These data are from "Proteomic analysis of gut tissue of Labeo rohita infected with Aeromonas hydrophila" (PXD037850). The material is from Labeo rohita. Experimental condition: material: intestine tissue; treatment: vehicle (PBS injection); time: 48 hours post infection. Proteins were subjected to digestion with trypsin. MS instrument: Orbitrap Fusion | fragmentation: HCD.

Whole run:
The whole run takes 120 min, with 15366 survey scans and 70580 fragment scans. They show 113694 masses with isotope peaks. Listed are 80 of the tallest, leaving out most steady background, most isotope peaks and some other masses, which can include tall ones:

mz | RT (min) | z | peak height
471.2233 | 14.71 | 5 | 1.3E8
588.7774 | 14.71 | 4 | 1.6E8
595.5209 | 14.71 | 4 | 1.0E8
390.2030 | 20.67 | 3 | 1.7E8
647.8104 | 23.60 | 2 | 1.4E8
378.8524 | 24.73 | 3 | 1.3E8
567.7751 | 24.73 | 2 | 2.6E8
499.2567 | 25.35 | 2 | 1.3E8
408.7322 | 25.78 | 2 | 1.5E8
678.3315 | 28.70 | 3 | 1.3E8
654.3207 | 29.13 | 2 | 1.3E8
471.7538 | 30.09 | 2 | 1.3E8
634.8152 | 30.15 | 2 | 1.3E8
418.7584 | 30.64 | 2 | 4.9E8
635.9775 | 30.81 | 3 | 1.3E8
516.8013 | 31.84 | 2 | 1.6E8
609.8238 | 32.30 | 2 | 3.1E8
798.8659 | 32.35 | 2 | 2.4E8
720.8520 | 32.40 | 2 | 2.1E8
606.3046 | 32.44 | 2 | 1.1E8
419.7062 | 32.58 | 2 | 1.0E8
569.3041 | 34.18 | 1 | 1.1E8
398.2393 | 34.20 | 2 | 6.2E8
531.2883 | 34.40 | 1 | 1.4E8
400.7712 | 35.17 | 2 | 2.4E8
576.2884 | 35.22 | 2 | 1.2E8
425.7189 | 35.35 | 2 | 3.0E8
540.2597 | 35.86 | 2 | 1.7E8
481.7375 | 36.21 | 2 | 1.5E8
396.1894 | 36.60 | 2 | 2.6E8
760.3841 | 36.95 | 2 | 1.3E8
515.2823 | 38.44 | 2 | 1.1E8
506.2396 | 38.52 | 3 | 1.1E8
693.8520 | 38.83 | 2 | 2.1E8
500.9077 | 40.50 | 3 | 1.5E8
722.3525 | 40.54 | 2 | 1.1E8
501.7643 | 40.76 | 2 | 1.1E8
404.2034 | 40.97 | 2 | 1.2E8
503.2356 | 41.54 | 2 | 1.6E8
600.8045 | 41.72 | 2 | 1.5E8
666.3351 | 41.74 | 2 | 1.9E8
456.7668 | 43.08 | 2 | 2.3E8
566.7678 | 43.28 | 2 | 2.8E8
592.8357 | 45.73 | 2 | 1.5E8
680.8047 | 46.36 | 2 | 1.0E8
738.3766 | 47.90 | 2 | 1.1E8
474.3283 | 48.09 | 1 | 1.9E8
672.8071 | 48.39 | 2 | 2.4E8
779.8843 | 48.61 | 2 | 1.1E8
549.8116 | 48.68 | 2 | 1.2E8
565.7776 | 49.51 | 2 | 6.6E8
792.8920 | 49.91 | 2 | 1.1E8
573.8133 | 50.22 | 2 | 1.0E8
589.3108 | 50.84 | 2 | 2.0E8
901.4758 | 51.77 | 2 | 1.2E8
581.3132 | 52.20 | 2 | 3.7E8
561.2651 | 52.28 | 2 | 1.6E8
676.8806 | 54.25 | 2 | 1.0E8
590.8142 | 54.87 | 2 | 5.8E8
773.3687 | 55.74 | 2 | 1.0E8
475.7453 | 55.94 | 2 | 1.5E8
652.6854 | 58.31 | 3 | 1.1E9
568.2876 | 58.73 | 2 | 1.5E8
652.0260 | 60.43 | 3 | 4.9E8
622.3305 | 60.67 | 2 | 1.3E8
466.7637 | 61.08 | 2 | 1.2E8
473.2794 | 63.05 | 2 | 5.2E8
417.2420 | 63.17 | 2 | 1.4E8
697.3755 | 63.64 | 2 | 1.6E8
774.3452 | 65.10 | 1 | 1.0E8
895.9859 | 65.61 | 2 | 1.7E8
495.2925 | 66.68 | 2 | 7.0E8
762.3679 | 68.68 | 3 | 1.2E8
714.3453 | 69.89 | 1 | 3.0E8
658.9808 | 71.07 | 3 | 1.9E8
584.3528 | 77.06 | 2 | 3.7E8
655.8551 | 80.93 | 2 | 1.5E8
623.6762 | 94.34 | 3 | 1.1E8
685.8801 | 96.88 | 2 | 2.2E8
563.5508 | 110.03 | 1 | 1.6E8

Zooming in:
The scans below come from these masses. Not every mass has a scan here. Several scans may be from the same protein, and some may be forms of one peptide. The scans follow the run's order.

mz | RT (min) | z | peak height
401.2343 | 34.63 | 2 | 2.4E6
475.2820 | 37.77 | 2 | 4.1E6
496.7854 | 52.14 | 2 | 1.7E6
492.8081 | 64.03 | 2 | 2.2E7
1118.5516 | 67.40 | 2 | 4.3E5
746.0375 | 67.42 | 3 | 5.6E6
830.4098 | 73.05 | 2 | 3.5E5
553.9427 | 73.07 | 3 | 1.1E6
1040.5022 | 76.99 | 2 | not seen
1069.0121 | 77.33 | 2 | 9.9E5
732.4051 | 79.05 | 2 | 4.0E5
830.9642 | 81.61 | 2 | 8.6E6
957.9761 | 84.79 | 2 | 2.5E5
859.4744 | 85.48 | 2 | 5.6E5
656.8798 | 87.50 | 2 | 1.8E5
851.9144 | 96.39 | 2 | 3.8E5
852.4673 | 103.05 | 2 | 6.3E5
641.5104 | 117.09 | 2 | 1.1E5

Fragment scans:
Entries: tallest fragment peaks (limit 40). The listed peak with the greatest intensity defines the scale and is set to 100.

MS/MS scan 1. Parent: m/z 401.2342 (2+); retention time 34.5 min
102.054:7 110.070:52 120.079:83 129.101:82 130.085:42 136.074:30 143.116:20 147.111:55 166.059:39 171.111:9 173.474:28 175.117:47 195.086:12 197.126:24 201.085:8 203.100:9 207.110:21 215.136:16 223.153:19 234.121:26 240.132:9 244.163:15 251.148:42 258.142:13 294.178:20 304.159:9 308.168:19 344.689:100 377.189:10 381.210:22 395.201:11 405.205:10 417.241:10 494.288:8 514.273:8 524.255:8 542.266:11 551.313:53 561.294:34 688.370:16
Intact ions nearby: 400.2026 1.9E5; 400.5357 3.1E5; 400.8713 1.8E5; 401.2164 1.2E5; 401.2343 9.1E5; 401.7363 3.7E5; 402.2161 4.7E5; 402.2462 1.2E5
Fragment assignments:
- 147.111: y1
- 294.178: y2
- 381.210: y3
- 494.288: y4
- 551.313: y5
- 688.370: y6
- 344.689: y6²⁺
- 251.148: b2
- 308.168: b3
- 129.101: y1-H2O
- 130.085: y1-NH3
- 223.153: a2
- 143.116: internal GI-CO
- 171.111: internal GI
- 195.086: internal HG
- 240.132: internal GIS-H2O
- 258.142: internal GIS
- 395.201: internal HGIS
- 110.070: imm(H)
- 120.079: imm(F)
Candidate peptides:
1) IHGISFK	99%
From: Large ribosomal subunit protein eL31 (ROHU_026913, A0A498MC52)

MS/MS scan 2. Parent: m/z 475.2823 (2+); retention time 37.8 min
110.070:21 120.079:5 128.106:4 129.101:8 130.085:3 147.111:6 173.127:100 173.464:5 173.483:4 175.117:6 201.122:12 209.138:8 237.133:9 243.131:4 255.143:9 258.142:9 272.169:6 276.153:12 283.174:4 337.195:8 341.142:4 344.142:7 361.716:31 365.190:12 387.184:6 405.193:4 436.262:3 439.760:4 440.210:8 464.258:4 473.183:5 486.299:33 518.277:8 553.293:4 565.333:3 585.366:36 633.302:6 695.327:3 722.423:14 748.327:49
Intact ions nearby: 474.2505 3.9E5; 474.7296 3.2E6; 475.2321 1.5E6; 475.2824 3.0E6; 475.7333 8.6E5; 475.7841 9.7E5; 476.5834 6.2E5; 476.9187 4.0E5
Fragment assignments:
- 175.117: y1
- 272.169: y2
- 486.299: y4
- 585.366: y5
- 722.423: y6
- 361.716: y6²⁺
- 439.760: y8²⁺
- 365.190: b4
- 464.258: b5
- 255.143: y2-NH3
- 337.195: a4
- 436.262: a5
- 110.070: imm(H)
Candidate peptides:
1) AGVHVTLPR	99%
From: Creatine kinase U-type, mitochondrial (H4Q32_018390, A0ABQ8LC62)

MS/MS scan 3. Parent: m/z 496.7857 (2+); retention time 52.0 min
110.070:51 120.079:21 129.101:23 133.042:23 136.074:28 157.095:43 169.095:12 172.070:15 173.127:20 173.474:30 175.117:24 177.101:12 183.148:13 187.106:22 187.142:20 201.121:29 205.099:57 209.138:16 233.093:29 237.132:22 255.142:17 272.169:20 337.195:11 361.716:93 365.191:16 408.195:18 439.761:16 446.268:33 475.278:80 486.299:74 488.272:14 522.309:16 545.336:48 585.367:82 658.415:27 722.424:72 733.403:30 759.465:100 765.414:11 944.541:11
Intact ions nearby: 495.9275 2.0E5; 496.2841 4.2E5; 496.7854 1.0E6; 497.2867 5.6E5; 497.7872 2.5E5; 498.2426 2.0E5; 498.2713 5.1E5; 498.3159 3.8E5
Relative to scan 2, this peptide measures about 43.01 Da heavier. Shared peaks include that scan's y1, y2, y4, y5, y6, y6²⁺ and y8²⁺. Shifted by that mass: that scan's b4 to 408.195.
Fragment assignments:
- 175.117: y1
- 272.169: y2
- 486.299: y4
- 585.367: y5
- 722.424: y6
- 361.716: y6²⁺
- 439.761: y8²⁺
- 172.070: b2
- 408.195: b4
- 255.142: y2-NH3
- 488.272: p-NH3²⁺
- 110.070: imm(H)
Candidate peptides:
1) (carb)-AGVHVTLPR	85%
From: Creatine kinase U-type, mitochondrial (H4Q32_018390, A0ABQ8LC62)

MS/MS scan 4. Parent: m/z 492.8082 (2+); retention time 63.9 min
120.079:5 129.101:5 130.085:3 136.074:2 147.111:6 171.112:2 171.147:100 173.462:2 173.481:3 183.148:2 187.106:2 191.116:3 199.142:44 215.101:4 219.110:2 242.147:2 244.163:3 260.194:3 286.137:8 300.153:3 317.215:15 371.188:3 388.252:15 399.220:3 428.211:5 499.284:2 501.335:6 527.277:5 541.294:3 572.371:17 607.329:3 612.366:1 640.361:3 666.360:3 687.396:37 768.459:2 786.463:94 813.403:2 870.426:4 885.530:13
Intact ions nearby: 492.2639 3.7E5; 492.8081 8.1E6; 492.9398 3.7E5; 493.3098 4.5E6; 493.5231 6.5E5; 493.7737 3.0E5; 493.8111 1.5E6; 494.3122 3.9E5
Fragment assignments:
- 147.111: y1
- 260.194: y2
- 317.215: y3
- 388.252: y4
- 501.335: y5
- 572.371: y6
- 687.396: y7
- 786.463: y8
- 885.530: y9
- 199.142: b2
- 129.101: y1-H2O
- 130.085: y1-NH3
- 768.459: y8-H2O
- 171.147: a2
- 171.112: internal GL
- 187.106: internal VD-CO
- 215.101: internal VD
- 242.147: internal LAG
- 286.137: internal VDA
- 300.153: internal DAL
- 371.188: internal DALA
- 399.220: internal VDAL
Candidate peptides:
1) VVVDALAGLK	99%
From: Creatine kinase U-type, mitochondrial (H4Q32_018390, A0ABQ8LC62)

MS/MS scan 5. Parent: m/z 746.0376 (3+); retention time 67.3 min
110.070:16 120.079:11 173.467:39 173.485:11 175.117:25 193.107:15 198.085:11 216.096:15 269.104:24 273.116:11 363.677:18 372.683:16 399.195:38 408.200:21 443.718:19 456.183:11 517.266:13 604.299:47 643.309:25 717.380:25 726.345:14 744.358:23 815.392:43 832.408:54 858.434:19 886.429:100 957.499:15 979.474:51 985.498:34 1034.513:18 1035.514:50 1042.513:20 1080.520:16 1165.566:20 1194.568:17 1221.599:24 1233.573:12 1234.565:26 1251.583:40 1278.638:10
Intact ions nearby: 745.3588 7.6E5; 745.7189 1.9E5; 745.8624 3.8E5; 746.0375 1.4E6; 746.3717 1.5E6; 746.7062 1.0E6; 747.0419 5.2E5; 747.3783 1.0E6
Fragment assignments:
- 175.117: y1
- 517.266: y4
- 604.299: y5
- 717.380: y6
- 832.408: y7
- 979.474: y8
- 1080.520: y9
- 1194.568: y10
- 1251.583: y11
- 643.309: b7
- 744.358: b8
- 372.683: b8²⁺
- 815.392: b9
- 408.200: b9²⁺
- 886.429: b10
- 443.718: b10²⁺
- 985.498: b11
- 1042.513: b12
- 273.116: y2-NH3
- 1233.573: y11-H2O
- 1234.565: y11-NH3
- 726.345: b8-H2O
- 363.677: b8-H2O²⁺
- 399.195: b9-H2O²⁺
- 858.434: a10
- 957.499: a11
- 198.085: internal NT-H2O
- 216.096: internal NT
- 120.079: imm(F)
Candidate peptides:
1) RGTGGVDTAAVGNTFDISNLDR	99%
From: Creatine kinase U-type, mitochondrial (H4Q32_018390, A0ABQ8LC62)

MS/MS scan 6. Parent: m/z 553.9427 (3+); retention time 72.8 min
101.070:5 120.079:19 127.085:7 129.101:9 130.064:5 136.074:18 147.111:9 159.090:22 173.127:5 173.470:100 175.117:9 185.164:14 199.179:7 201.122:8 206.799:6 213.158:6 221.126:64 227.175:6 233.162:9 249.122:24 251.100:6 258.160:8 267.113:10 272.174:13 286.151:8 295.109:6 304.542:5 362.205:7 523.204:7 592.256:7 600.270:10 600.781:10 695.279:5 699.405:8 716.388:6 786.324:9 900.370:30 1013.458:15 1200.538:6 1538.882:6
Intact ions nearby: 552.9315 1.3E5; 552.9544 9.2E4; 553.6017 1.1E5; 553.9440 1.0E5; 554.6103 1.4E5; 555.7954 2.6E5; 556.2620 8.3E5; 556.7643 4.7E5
Fragment assignments:
- 175.117: y1
- 786.324: y6
- 900.370: y7
- 1013.458: y8
- 600.270: y9²⁺
- 249.122: b2
- 362.205: b3
- 221.126: a2
- 185.164: internal LV-CO
- 213.158: internal LV
- 258.160: internal VW-CO
- 286.151: internal VW
- 120.079: imm(F)
- 159.090: imm(W)
Candidate peptides:
1) TFLVWINEEDHTR	99%
From: Creatine kinase U-type, mitochondrial (H4Q32_018390, A0ABQ8LC62)

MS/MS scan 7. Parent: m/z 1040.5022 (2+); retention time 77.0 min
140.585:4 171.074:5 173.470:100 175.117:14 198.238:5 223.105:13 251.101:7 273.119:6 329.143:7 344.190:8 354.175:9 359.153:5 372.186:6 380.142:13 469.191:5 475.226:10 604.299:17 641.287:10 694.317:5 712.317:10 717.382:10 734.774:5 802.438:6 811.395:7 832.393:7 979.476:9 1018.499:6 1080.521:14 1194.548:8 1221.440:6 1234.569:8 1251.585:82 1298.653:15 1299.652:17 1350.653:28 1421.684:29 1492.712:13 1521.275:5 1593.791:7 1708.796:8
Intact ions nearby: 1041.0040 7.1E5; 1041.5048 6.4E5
Relative to scan 5, the neutral mass is about 156.10 Da lighter. The peaks in common include that scan's y1, y5, y6, y8, y9 and y11.
Fragment assignments:
- 175.117: y1
- 604.299: y5
- 717.382: y6
- 979.476: y8
- 1080.521: y9
- 1251.585: y11
- 1350.653: y12
- 1421.684: y13
- 1492.712: y14
- 1708.796: y16
- 273.119: b4
- 372.186: b5
- 1234.569: y11-NH3
- 354.175: b5-H2O
- 641.287: b8-H2O
- 712.317: b9-H2O
- 344.190: a5
- 329.143: internal GGVD
- 359.153: internal DTAA
Candidate peptides:
1) GTGGVDTAAVGNTFDISNLDR	99%
From: Creatine kinase U-type, mitochondrial (H4Q32_018390, A0ABQ8LC62)

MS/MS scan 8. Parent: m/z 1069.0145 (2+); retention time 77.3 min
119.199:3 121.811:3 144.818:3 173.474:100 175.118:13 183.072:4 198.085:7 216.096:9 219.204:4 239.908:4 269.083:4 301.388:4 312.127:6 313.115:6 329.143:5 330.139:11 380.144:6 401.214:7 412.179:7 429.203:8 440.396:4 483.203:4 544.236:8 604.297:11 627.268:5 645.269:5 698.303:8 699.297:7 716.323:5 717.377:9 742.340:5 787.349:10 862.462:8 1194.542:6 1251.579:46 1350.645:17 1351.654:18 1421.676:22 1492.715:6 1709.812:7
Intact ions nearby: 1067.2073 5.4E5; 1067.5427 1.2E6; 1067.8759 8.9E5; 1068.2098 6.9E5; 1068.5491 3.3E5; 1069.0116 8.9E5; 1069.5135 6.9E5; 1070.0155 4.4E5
Against scan 7, this peptide measures about 57.02 Da heavier. Shared peaks include that scan's y1, y5, y6, y11, y12, y13 and y14. Shifted by that mass: scan 7's b4 to 330.139, b5 to 429.203.
Fragment assignments:
- 175.118: y1
- 604.297: y5
- 717.377: y6
- 1194.542: y10
- 1251.579: y11
- 1350.645: y12
- 1421.676: y13
- 1492.715: y14
- 216.096: b2
- 330.139: b4
- 429.203: b5
- 544.236: b6
- 645.269: b7
- 716.323: b8
- 787.349: b9
- 198.085: b2-H2O
- 312.127: b4-H2O
- 627.268: b7-H2O
- 698.303: b8-H2O
- 329.143: internal GGVD
- 1351.654: y12 13C
Candidate peptides:
1) (cam)-GTGGVDTAAVGNTFDISNLDR	65%
From: Creatine kinase U-type, mitochondrial (H4Q32_018390, A0ABQ8LC62), if the peptide is right

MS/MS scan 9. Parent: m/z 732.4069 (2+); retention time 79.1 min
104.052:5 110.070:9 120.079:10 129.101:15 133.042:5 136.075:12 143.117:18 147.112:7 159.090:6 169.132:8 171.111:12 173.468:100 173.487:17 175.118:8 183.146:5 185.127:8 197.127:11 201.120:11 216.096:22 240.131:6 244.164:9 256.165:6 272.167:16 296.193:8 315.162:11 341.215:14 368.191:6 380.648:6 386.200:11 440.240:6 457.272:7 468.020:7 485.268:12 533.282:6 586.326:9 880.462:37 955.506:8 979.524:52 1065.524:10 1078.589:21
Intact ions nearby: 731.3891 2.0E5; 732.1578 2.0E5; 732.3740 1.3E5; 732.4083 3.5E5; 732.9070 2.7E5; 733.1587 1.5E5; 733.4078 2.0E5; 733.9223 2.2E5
Fragment assignments:
- 175.118: y1
- 272.167: y2
- 586.326: y5
- 880.462: y7
- 979.524: y8
- 1078.589: y9
- 171.111: b2
- 386.200: b4
- 485.268: b5
- 240.131: b3-H2O
- 368.191: b4-H2O
- 143.117: a2
- 457.272: a5
- 315.162: internal VSQ
- 120.079: imm(F)
Candidate peptides:
1) AVSQVVFFSNLPR	99%
From: Transmembrane protein 216 (H4Q32_020724, A0ABQ8M1F1)

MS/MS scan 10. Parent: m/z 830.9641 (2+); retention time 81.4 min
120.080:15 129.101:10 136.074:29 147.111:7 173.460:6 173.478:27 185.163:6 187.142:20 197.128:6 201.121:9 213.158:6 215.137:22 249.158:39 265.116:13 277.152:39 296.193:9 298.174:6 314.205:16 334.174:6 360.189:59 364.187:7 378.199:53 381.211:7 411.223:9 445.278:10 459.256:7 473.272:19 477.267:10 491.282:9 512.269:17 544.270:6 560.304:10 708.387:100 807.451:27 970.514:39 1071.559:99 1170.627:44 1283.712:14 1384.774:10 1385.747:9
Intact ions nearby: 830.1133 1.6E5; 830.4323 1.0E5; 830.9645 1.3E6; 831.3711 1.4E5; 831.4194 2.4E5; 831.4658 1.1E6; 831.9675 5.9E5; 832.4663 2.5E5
Fragment assignments:
- 147.111: y1
- 411.223: y3
- 512.269: y4
- 708.387: y6
- 807.451: y7
- 970.514: y8
- 1071.559: y9
- 1170.627: y10
- 1283.712: y11
- 1384.774: y12
- 277.152: b2
- 378.199: b3
- 491.282: b4
- 129.101: y1-H2O
- 360.189: b3-H2O
- 473.272: b4-H2O
- 249.158: a2
- 185.163: internal LV-CO
- 187.142: internal TL-CO
- 197.128: internal VP
- 201.121: internal VT
- 213.158: internal LV
- 215.137: internal TL
- 265.116: internal YT
- 296.193: internal VPV
- 298.174: internal PVT
- 314.205: internal TLV
- 459.256: internal YVPV
- 477.267: internal YTLV
- 136.074: imm(Y)
Candidate peptides:
1) LYTLVTYVPVTTYK	99%
From: Large ribosomal subunit protein eL31 (ROHU_026913, A0A498MC52)

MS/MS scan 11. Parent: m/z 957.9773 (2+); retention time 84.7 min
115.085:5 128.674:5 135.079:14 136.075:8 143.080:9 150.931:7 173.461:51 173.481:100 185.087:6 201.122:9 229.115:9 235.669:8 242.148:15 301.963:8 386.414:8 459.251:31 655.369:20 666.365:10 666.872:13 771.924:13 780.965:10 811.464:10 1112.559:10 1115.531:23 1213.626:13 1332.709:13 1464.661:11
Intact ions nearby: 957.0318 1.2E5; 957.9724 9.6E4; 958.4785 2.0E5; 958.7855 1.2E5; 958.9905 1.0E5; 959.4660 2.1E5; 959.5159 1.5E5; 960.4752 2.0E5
Fragment assignments:
- 459.251: y4
- 655.369: y6
- 811.464: y8
- 1213.626: y12
- 229.115: b2
- 201.122: a2
Candidate peptides:
1) DLC(cam)EALTEATGVPVPSQK	90%
From: BAG family molecular chaperone regulator 1 (H4Q32_004181, A0ABQ8MXS1)

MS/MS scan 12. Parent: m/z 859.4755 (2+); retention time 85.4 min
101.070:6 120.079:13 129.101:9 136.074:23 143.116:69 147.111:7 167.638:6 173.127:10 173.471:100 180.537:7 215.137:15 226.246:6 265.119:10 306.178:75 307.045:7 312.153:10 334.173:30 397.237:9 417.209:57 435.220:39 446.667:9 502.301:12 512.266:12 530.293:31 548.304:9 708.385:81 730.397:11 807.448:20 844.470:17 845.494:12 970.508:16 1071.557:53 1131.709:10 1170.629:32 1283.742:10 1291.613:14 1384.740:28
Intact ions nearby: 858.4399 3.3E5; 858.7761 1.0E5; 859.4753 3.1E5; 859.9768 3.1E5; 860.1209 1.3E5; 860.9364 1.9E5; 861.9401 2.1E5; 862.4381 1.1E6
Against scan 10, this peptide measures about 57.02 Da heavier. The peaks in common include that scan's y1, y4, y6, y7, y8, y9 and y10. Shifted by that mass: that scan's b2 to 334.173, b3 to 435.220, b4 to 548.304.
Fragment assignments:
- 147.111: y1
- 512.266: y4
- 708.385: y6
- 807.448: y7
- 970.508: y8
- 1071.557: y9
- 1170.629: y10
- 1384.740: y12
- 334.173: b2
- 435.220: b3
- 548.304: b4
- 129.101: y1-H2O
- 417.209: b3-H2O
- 530.293: b4-H2O
- 730.397: b6-H2O
- 143.116: a1
- 306.178: a2
- 215.137: internal TL
- 397.237: internal VPVT
- 136.074: imm(Y)
Candidate peptides:
1) (cam)-LYTLVTYVPVTTYK	65%
From: Large ribosomal subunit protein eL31 (ROHU_026913, A0A498MC52), if the peptide is right

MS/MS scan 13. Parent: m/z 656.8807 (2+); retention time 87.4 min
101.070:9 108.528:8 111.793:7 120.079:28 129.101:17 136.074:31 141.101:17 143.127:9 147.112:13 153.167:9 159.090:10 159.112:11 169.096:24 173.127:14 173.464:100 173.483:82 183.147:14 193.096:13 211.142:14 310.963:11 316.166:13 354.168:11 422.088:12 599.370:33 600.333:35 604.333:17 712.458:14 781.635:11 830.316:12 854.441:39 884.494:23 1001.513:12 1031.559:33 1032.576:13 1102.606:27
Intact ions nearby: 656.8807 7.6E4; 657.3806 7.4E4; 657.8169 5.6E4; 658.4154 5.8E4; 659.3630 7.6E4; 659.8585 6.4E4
Fragment assignments:
- 147.112: y1
- 599.370: y5
- 712.458: y6
- 884.494: y8
- 1031.559: y9
- 1102.606: y10
- 600.333: y11²⁺
- 211.142: b2
- 129.101: y1-H2O
- 183.147: a2
- 120.079: imm(F)
Candidate peptides:
1) IPAFGDIPIELK	99%
From: xanthine dehydrogenase (ROHU_007413, A0A498MQ50)

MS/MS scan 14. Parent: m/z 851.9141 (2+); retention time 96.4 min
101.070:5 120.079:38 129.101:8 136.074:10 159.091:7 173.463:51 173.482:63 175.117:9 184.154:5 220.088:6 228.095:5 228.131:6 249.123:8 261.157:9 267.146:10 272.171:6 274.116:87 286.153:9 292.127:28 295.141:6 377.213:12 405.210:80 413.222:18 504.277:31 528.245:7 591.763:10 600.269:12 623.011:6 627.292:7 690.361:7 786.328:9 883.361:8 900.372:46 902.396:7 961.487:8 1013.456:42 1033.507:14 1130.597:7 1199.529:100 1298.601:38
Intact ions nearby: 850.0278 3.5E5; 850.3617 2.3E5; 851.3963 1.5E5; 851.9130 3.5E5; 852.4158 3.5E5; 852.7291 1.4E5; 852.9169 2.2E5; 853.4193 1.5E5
Compared with scan 6, this peptide measures about 43.01 Da heavier. The peaks in common include that scan's y1, y6, y7, y8 and y9²⁺. Moved by the same mass: that scan's b2 to 292.127, b3 to 405.210.
Fragment assignments:
- 175.117: y1
- 413.222: y3
- 528.245: y4
- 786.328: y6
- 900.372: y7
- 1013.456: y8
- 1199.529: y9
- 600.269: y9²⁺
- 1298.601: y10
- 292.127: b2
- 405.210: b3
- 504.277: b4
- 690.361: b5
- 591.763: y9-NH3²⁺
- 274.116: b2-H2O
- 377.213: a3
- 228.131: internal IN
- 261.157: internal FL
- 286.153: internal VW
- 120.079: imm(F)
- 159.091: imm(W)
Candidate peptides:
1) (carb)-TFLVWINEEDHTR	90%
From: Creatine kinase U-type, mitochondrial (H4Q32_018390, A0ABQ8LC62)

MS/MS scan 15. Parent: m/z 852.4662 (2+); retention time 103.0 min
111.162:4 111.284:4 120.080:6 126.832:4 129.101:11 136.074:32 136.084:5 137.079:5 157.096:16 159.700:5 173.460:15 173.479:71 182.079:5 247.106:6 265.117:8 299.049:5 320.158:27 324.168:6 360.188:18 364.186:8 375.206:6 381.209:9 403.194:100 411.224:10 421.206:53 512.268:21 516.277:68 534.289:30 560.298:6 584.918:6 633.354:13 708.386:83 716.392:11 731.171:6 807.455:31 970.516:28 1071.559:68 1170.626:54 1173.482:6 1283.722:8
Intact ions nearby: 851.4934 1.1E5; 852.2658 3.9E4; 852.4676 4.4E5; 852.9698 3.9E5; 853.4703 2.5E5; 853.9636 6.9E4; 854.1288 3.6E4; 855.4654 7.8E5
Against scan 10, the neutral mass is about 43.00 Da heavier. Recurring here: that scan's y3, y4, y6, y7, y8, y9, y10 and y11. Moved by the same mass: scan 10's b2 to 320.158, b3 to 421.206, b4 to 534.289.
Fragment assignments:
- 411.224: y3
- 512.268: y4
- 708.386: y6
- 807.455: y7
- 970.516: y8
- 1071.559: y9
- 1170.626: y10
- 1283.722: y11
- 157.096: b1
- 320.158: b2
- 421.206: b3
- 534.289: b4
- 633.354: b5
- 403.194: b3-H2O
- 516.277: b4-H2O
- 716.392: b6-H2O
- 129.101: a1
- 247.106: internal YT-H2O
- 265.117: internal YT
- 360.188: internal YVP
- 364.186: internal VTY
- 136.074: imm(Y)
- 137.079: imm(Y) 13C
Candidate peptides:
1) (carb)-LYTLVTYVPVTTYK	90%
From: Large ribosomal subunit protein eL31 (ROHU_026913, A0A498MC52)

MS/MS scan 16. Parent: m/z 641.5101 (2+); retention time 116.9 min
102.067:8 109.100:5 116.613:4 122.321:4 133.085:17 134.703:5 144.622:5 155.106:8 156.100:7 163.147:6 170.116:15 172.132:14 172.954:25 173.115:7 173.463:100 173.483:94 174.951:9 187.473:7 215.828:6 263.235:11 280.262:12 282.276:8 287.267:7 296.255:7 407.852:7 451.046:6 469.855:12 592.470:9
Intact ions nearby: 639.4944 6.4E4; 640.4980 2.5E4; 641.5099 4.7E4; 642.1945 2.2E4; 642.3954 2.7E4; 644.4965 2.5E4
Fragment assignments: none made
Candidate peptides: unassigned

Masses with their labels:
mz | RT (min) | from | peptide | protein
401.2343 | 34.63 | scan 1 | IHGISFK | Large ribosomal subunit protein eL31 (A0A498MC52)
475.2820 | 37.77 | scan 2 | AGVHVTLPR | Creatine kinase U-type, mitochondrial (A0ABQ8LC62)
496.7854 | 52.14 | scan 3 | (carb)-AGVHVTLPR | Creatine kinase U-type, mitochondrial (A0ABQ8LC62)
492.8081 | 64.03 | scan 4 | VVVDALAGLK | Creatine kinase U-type, mitochondrial (A0ABQ8LC62)
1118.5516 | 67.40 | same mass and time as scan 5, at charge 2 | RGTGGVDTAAVGNTFDISNLDR | Creatine kinase U-type, mitochondrial (A0ABQ8LC62)
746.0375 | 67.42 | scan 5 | RGTGGVDTAAVGNTFDISNLDR | Creatine kinase U-type, mitochondrial (A0ABQ8LC62)
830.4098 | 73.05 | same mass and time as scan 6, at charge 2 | TFLVWINEEDHTR | Creatine kinase U-type, mitochondrial (A0ABQ8LC62)
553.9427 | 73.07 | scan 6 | TFLVWINEEDHTR | Creatine kinase U-type, mitochondrial (A0ABQ8LC62)
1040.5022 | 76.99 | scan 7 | GTGGVDTAAVGNTFDISNLDR | Creatine kinase U-type, mitochondrial (A0ABQ8LC62)
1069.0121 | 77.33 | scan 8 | (cam)-GTGGVDTAAVGNTFDISNLDR (uncertain) | Creatine kinase U-type, mitochondrial (A0ABQ8LC62), if the peptide is right
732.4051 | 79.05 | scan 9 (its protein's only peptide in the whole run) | AVSQVVFFSNLPR | Transmembrane protein 216 (A0ABQ8M1F1) (rests on one peptide)
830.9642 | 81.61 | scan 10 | LYTLVTYVPVTTYK | Large ribosomal subunit protein eL31 (A0A498MC52)
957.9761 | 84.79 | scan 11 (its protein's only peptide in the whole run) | DLC(cam)EALTEATGVPVPSQK | BAG family molecular chaperone regulator 1 (A0ABQ8MXS1) (rests on one peptide)
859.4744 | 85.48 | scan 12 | (cam)-LYTLVTYVPVTTYK (uncertain) | Large ribosomal subunit protein eL31 (A0A498MC52), if the peptide is right
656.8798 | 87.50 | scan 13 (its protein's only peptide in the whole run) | IPAFGDIPIELK | xanthine dehydrogenase (A0A498MQ50) (rests on one peptide)
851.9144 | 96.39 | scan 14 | (carb)-TFLVWINEEDHTR | Creatine kinase U-type, mitochondrial (A0ABQ8LC62)
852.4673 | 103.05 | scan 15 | (carb)-LYTLVTYVPVTTYK | Large ribosomal subunit protein eL31 (A0A498MC52)
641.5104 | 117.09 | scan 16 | unassigned | -

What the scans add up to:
- Scans 1, 10 and 15: 2 peptides of Large ribosomal subunit protein eL31 (ROHU_026913, A0A498MC52). These scans cover residues 31-37 and 100-113 of its 123 residues. Scan 12 may belong here too.
- Scans 2, 3, 4, 5, 6, 7 and 14: 5 peptides of Creatine kinase U-type, mitochondrial (H4Q32_018390, A0ABQ8LC62). These scans cover residues 345-354, 412-424, 481-489 and 508-529 of its 571 residues. Scan 8 may belong here too.